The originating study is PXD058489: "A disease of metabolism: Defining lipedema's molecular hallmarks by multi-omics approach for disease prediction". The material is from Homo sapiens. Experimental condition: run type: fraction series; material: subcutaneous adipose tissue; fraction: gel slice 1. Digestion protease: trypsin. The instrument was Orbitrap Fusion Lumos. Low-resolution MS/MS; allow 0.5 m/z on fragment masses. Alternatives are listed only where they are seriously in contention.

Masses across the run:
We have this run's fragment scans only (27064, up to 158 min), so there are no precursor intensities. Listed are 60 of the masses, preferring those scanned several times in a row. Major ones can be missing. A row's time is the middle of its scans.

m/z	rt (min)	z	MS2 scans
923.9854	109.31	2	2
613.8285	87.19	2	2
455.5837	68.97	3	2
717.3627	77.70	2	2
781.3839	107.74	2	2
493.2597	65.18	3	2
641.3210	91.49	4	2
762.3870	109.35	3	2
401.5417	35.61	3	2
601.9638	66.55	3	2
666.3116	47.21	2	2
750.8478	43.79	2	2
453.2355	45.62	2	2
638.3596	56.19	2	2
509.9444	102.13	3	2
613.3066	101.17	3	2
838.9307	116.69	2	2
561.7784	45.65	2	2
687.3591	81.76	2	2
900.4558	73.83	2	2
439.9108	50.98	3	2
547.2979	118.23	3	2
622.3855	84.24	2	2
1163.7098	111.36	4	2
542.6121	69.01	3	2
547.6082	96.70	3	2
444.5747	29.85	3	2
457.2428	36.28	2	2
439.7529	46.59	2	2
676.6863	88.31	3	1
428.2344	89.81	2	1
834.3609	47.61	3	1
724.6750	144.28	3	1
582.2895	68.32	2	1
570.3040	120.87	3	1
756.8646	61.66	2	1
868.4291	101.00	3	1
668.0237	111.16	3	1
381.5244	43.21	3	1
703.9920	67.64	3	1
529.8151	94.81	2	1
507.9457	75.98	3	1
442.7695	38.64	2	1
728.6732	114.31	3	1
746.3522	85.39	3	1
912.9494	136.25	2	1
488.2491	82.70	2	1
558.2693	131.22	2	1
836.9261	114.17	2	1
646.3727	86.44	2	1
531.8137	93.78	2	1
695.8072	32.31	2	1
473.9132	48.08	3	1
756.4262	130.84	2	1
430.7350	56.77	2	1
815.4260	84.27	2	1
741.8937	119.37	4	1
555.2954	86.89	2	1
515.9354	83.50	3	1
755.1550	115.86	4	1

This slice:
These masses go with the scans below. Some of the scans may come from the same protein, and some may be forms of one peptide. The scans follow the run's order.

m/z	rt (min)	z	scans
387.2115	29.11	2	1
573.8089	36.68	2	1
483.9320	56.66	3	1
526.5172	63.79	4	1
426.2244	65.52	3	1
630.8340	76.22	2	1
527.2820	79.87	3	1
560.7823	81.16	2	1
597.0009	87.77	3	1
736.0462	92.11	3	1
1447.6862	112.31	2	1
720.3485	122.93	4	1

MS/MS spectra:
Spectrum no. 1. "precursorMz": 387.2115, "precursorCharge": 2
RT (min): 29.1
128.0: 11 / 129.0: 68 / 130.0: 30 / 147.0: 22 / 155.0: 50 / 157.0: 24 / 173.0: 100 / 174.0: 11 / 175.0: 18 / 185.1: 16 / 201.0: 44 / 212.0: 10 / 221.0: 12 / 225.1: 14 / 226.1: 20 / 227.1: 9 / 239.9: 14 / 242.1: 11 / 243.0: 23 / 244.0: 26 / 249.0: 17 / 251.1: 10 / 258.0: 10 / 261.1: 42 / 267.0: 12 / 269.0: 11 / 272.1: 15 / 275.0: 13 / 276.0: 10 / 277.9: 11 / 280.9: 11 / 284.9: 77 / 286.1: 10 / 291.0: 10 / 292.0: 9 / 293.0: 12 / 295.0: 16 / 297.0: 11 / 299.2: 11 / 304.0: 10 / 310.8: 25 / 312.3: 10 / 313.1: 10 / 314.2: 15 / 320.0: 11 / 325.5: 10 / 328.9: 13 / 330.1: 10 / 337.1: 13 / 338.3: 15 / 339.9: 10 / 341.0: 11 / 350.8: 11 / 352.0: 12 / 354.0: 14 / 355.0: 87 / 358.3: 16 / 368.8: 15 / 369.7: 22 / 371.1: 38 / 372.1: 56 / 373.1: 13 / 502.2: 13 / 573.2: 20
Peptide call: AEAIQNK (very likely, 95%)
Peaks accounted for:
- 129.0: y1-H2O
- 147.0: y1
- 173.0: a2
- 201.0: b2
- 244.0: a3 or y2-NH3
- 261.1: y2
- 272.1: b3
- 371.1: y3-H2O
- 502.2: y4
- 573.2: y5

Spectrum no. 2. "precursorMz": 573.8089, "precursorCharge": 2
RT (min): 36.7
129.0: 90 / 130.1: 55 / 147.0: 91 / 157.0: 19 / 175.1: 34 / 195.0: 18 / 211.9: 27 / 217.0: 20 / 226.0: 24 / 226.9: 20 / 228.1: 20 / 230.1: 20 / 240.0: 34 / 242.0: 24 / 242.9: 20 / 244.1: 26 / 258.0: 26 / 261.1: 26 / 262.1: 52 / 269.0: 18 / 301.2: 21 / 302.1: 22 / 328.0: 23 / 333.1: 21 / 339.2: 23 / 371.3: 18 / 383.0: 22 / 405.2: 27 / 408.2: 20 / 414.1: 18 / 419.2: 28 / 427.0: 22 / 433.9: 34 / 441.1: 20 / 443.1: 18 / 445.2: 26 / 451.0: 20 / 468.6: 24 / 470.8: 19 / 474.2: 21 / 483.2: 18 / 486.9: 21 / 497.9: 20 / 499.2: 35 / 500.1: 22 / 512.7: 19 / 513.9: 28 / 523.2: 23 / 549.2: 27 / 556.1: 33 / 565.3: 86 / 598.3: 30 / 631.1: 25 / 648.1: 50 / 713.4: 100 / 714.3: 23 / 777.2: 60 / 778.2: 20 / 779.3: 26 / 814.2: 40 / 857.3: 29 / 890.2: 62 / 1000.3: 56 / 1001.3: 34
Peptide call: RTQLVDTADK (near certain, 98%)
Peaks accounted for:
- 129.0: a1
- 147.0: y1
- 230.1: a2
- 240.0: b2-H2O
- 244.1: y2-H2O
- 258.0: b2
- 262.1: y2
- 333.1: y3
- 433.9: y4
- 445.2: y8 2+
- 499.2: b4
- 549.2: y5
- 598.3: b5
- 648.1: y6
- 713.4: b6
- 714.3: b6 13C
- 814.2: b7
- 1000.3: b9
- 1001.3: b9 13C

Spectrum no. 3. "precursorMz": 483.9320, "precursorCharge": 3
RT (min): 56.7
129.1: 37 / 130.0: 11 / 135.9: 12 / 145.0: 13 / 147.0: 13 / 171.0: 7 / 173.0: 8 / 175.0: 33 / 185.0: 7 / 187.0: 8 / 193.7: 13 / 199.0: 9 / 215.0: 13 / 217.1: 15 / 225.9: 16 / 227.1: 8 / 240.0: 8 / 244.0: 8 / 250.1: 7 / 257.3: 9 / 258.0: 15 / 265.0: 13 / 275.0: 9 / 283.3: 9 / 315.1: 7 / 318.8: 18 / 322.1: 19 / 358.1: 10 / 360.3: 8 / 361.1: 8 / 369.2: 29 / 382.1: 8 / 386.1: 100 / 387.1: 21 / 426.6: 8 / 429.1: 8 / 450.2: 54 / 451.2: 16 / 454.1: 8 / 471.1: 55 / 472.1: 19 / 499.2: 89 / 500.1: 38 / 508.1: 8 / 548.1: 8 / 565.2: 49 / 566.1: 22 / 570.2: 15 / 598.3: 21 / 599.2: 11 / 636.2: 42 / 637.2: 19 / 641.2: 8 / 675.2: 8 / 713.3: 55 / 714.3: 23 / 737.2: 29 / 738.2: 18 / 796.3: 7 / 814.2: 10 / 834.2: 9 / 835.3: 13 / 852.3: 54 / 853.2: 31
Against scan 2, the neutral mass is about 303.17 Da heavier. The peaks in common include scan 2's b2, b4, b5, b6 and b7. Shifted by that mass: that scan's y1 to 450.2 (y3 here), y2 to 565.2 (y4 here), y3 to 636.2 (y5 here), y4 to 737.2 (y6 here), y5 to 852.3 (y7 here).
Peptide call: RTQLVDTADKFR (near certain, 99%)
Peaks accounted for:
- 129.1: a1
- 175.0: y1
- 193.7: b3 2+
- 240.0: b2-H2O
- 250.1: b4 2+
- 258.0: b2
- 283.3: y4 2+
- 322.1: y2
- 358.1: a3
- 360.3: y6-H2O 2+
- 369.2: y6 2+
- 386.1: b3
- 387.1: b3 13C
- 426.6: y7 2+
- 450.2: y3
- 451.2: y3 13C
- 499.2: b4
- 500.1: b4 13C
- 565.2: y4
- 566.1: y4 13C
- 598.3: b5
- 636.2: y5
- 637.2: y5 13C
- 713.3: b6
- 714.3: b6 13C
- 737.2: y6
- 738.2: y6 13C
- 796.3: b7-H2O
- 814.2: b7
- 835.3: y7-NH3
- 852.3: y7
- 853.2: y7 13C

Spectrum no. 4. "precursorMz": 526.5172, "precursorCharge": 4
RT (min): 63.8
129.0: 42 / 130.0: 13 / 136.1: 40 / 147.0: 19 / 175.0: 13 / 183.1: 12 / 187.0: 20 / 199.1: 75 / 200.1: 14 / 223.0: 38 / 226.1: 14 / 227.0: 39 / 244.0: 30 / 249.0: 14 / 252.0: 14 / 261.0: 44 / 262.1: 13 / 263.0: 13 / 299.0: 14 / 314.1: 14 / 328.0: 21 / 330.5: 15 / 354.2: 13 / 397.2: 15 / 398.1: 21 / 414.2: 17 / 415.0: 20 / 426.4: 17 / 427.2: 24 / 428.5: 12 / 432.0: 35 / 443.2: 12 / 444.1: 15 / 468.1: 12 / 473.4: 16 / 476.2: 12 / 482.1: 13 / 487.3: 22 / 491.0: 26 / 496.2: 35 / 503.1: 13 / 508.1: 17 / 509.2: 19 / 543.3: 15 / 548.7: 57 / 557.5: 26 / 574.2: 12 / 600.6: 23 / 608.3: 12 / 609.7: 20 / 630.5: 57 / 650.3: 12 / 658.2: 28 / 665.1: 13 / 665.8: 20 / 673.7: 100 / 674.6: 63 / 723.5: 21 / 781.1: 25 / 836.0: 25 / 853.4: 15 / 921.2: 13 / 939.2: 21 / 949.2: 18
Peptide call: LLTSQDVSYDEARNLHNK (near certain, 99%)
Peaks accounted for:
- 129.0: y1-H2O
- 136.1: imm Y
- 147.0: y1
- 199.1: a2
- 227.0: b2
- 244.0: y2-NH3
- 261.0: y2
- 328.0: b3
- 398.1: y3
- 415.0: b4
- 543.3: b5
- 548.7: y9 2+
- 630.5: y10 2+
- 658.2: b6
- 673.7: y11 2+
- 723.5: y12 2+
- 781.1: y13 2+
- 853.4: b15 2+

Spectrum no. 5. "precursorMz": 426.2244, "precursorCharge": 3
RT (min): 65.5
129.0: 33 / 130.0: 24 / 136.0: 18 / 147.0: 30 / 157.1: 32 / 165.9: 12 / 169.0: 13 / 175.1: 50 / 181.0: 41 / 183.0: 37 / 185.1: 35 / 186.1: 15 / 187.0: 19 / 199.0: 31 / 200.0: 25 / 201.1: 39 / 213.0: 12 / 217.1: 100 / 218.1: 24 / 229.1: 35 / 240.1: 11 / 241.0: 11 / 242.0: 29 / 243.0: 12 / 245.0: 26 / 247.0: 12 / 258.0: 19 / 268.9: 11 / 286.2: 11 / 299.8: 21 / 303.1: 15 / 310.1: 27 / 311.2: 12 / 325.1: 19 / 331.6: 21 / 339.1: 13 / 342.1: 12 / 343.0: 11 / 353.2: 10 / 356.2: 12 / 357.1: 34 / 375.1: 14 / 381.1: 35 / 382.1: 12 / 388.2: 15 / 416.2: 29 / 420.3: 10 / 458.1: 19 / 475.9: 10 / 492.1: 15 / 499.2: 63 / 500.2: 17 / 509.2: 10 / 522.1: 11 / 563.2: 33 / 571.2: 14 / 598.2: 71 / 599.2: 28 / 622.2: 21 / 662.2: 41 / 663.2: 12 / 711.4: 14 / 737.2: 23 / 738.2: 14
Peptide call: DEEGAIVM(+15.99)LKR (near certain, 99%)
Peaks accounted for:
- 157.1: y1-H2O
- 175.1: y1
- 217.1: a2
- 245.0: b2
- 303.1: y2
- 331.6: y5 2+
- 416.2: y3
- 420.3: precursor-H2O 3+
- 563.2: y4

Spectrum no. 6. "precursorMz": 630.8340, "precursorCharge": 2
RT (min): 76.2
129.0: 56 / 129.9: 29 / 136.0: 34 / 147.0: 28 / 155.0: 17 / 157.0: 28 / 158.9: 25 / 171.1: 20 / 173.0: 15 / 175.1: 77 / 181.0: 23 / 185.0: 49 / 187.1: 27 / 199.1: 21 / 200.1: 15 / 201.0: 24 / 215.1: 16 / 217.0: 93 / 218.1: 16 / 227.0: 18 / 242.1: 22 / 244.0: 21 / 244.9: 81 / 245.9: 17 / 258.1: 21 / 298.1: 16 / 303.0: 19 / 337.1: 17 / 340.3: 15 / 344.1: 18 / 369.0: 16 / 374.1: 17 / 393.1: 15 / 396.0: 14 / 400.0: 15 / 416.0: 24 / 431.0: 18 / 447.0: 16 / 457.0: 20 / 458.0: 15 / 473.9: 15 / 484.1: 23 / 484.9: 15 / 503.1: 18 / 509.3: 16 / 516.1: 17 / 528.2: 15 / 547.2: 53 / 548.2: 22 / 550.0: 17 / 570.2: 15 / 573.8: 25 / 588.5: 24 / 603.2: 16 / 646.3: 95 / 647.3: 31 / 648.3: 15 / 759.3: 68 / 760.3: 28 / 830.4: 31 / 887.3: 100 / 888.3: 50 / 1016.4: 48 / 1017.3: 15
Relative to scan 5, the neutral mass is about 16.00 Da lighter. Shared peaks include scan 5's b2, y1 and y2. Shifted by that mass: scan 5's y4 to 547.2.
Peptide call: DEEGAIVMLKR (near certain, 99%)
Peaks accounted for:
- 157.0: y1-H2O
- 175.1: y1
- 217.0: a2
- 227.0: b2-H2O
- 244.9: b2
- 303.0: y2
- 374.1: b3
- 431.0: b4
- 484.1: b5-H2O
- 547.2: y4
- 548.2: y4 13C
- 646.3: y5
- 647.3: y5 13C
- 759.3: y6
- 760.3: y6 13C
- 830.4: y7
- 887.3: y8
- 888.3: y8 13C
- 1016.4: y9
- 1017.3: y9 13C

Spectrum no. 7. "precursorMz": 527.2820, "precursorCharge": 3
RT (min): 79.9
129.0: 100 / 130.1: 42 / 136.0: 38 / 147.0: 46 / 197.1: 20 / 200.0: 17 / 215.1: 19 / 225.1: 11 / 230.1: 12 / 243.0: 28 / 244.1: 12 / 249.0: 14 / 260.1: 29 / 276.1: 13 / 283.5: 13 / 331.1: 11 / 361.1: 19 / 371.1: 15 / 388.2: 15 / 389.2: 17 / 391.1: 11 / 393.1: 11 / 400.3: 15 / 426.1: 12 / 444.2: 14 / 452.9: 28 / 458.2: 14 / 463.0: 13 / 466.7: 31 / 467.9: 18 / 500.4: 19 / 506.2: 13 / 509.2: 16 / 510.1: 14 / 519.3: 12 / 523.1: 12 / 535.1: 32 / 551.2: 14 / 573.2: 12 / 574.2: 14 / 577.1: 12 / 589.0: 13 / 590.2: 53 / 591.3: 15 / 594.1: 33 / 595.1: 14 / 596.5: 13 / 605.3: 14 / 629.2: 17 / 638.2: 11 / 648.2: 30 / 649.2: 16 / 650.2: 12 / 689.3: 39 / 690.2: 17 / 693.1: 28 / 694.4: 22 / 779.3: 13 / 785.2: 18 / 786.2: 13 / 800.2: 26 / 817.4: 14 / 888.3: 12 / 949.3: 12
Peptide call: KLENM(+15.99)YHLFQLK (near certain, 99%)
Peaks accounted for:
- 129.0: y1-H2O
- 136.0: imm Y
- 147.0: y1
- 243.0: y2-NH3 or b4 2+
- 260.1: y2
- 388.2: y3
- 389.2: b6-H2O 2+
- 393.1: y6 2+
- 466.7: b7 2+
- 523.1: b8 2+
- 535.1: y4
- 605.3: y9 2+
- 648.2: y5
- 649.2: y5 13C
- 785.2: y6

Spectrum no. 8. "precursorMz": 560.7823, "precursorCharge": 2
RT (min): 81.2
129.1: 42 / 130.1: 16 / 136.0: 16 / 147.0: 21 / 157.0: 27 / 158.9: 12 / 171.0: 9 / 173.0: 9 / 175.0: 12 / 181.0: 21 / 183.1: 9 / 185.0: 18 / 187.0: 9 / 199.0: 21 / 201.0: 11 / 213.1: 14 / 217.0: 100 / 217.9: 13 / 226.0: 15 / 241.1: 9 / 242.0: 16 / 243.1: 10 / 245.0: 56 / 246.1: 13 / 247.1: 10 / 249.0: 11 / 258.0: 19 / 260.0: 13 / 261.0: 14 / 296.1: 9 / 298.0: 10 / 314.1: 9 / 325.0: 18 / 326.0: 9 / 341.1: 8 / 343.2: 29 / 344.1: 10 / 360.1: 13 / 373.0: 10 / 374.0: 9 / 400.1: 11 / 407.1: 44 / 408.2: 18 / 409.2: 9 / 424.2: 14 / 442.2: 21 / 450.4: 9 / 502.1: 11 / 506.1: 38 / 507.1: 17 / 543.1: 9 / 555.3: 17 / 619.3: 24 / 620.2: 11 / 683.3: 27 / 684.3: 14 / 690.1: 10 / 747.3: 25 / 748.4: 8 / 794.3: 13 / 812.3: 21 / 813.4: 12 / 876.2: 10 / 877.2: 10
Relative to scan 5, the neutral mass is about 156.10 Da lighter. The peaks in common include that scan's b2. Moved by the same mass: scan 5's y2 to 147.0 (y1 here), y3 to 260.0 (y2 here), y4 to 407.1 (y3 here).
Peptide call: DEEGAIVM(+15.99)LK (near certain, 99%)
Peaks accounted for:
- 129.1: y1-H2O
- 147.0: y1
- 217.0: a2
- 245.0: b2
- 260.0: y2
- 374.0: b3
- 407.1: y3
- 502.1: b5
- 506.1: y4
- 507.1: y4 13C
- 619.3: y5
- 620.2: y5 13C
- 747.3: y7
- 748.4: y7 13C

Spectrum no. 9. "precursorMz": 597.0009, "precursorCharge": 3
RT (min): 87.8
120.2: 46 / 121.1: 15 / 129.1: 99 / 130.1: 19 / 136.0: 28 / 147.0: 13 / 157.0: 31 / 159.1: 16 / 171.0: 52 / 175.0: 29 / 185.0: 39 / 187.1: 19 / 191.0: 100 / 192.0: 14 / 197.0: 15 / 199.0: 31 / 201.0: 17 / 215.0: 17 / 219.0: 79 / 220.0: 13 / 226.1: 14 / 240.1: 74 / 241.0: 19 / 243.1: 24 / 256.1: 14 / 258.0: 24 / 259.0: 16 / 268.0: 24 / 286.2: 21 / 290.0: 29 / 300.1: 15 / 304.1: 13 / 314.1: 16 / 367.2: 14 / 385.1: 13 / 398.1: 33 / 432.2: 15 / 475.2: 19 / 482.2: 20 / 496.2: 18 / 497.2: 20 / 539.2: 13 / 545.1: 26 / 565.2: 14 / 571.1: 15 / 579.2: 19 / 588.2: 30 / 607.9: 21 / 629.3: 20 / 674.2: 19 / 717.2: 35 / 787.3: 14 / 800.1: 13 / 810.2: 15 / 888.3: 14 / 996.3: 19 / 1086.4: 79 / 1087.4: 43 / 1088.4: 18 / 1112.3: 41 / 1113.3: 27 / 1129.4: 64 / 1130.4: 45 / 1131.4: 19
Peptide call: unidentified

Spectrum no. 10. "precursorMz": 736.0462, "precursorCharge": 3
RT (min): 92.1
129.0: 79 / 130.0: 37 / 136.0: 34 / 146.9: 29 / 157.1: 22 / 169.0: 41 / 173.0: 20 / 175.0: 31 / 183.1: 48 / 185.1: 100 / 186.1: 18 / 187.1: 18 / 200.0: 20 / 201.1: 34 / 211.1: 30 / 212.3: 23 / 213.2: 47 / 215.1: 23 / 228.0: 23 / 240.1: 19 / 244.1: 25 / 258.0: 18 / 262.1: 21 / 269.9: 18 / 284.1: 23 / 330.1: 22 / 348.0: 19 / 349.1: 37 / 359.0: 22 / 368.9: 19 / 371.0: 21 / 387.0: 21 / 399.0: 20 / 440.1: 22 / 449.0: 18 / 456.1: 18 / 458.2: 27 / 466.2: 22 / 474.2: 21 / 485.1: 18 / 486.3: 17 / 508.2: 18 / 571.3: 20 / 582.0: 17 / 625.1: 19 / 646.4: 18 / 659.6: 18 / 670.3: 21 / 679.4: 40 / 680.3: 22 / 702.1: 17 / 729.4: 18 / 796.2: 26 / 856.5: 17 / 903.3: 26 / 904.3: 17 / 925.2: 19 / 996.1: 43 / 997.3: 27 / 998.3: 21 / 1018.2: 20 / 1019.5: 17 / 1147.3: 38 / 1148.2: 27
Peptide call: VLSPVDSGN(+0.98)KLVAEGNLYSDK (likely, 75%) / something else (long shot, 25%)
Peaks accounted for:
- 129.0: y1-H2O
- 136.0: imm Y
- 146.9: y1
- 175.0: y3 2+
- 185.1: a2
- 213.2: b2
- 262.1: y2
- 349.1: y3
- 625.1: y5
- 796.2: y7
- 925.2: y8
- 996.1: y9

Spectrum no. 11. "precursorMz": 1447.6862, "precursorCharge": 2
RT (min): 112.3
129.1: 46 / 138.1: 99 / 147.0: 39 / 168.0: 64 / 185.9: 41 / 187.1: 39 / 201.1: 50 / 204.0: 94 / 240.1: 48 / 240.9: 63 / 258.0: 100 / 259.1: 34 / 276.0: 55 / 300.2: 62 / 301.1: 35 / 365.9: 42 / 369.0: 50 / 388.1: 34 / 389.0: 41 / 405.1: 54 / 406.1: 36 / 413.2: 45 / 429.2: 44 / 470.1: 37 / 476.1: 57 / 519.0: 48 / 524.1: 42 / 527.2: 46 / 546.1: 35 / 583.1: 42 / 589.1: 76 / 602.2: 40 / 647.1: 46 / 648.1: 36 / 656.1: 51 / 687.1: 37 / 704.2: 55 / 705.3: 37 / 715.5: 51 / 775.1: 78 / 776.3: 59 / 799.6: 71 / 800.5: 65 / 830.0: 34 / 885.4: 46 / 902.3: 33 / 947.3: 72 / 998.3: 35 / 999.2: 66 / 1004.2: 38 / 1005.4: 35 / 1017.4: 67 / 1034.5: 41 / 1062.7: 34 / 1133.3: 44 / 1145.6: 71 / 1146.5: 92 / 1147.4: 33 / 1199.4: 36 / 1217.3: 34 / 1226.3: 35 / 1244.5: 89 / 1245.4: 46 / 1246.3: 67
Peptide call: KEELGELFAQVPSM(+15.99)GEEGGDADLSIEK (near certain, 99%)
Peaks accounted for:
- 147.0: y1
- 258.0: b2
- 276.0: y2
- 389.0: y3
- 476.1: y4
- 589.1: y5
- 704.2: y6
- 775.1: y7
- 947.3: y9
- 1004.2: y10
- 1017.4: b9
- 1133.3: y11
- 1145.6: b10
- 1244.5: b11
- 1245.4: b11 13C

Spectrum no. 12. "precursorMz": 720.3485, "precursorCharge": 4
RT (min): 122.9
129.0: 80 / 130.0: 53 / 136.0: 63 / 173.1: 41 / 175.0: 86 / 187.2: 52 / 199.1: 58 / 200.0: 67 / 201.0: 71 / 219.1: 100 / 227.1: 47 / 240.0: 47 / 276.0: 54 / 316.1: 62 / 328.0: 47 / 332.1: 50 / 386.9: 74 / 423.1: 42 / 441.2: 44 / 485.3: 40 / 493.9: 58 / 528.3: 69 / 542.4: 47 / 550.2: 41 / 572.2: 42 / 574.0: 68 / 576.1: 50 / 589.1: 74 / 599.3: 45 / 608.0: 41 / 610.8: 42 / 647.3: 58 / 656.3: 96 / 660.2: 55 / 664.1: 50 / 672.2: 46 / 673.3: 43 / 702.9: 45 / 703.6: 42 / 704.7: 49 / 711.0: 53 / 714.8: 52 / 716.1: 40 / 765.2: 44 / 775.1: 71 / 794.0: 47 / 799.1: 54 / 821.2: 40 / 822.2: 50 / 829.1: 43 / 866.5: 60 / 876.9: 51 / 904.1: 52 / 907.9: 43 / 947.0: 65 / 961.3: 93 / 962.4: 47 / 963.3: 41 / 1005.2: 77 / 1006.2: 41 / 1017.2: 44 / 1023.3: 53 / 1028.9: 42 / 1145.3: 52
Against scan 11, the neutral mass is about 15.99 Da lighter. The peaks in common include that scan's b9, y2, y5, y7 and y9.
Peptide call: KEELGELFAQVPSMGEEGGDADLSIEK (very likely, 90%)
Peaks accounted for:
- 276.0: y2
- 386.9: b3
- 589.1: y5
- 660.2: y13 2+
- 714.8: b13 2+
- 775.1: y7
- 799.1: b7
- 947.0: y9
- 1017.2: b9
- 1145.3: b10 or b22 2+

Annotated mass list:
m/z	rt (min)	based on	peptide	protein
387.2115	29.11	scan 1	AEAIQNK	SPTB
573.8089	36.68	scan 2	RTQLVDTADK	SPTB
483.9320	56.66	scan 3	RTQLVDTADKFR	SPTB
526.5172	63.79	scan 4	LLTSQDVSYDEARNLHNK	SPTB
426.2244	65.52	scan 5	DEEGAIVM(+15.99)LKR	SPTB
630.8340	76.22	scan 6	DEEGAIVMLKR	SPTB
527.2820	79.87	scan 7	KLENM(+15.99)YHLFQLK	SPTB
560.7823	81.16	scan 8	DEEGAIVM(+15.99)LK	SPTB
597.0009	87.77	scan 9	unlabelled	-
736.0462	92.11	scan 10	VLSPVDSGN(+0.98)KLVAEGNLYSDK (uncertain)	SPTB, if the peptide is right
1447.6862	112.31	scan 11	KEELGELFAQVPSM(+15.99)GEEGGDADLSIEK	SPTB
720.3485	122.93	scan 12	KEELGELFAQVPSMGEEGGDADLSIEK	SPTB

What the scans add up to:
- Scans 1, 2, 3, 4, 5, 6, 7, 8, 11 and 12: 8 peptides of Spectrin beta chain, erythrocytic (SPTB, P11277). These scans cover residues 1294-1311, 1432-1458, 1615-1625, 1685-1696, 1871-1877 and 1896-1907 of its 2137 residues. Scan 10 may belong here too.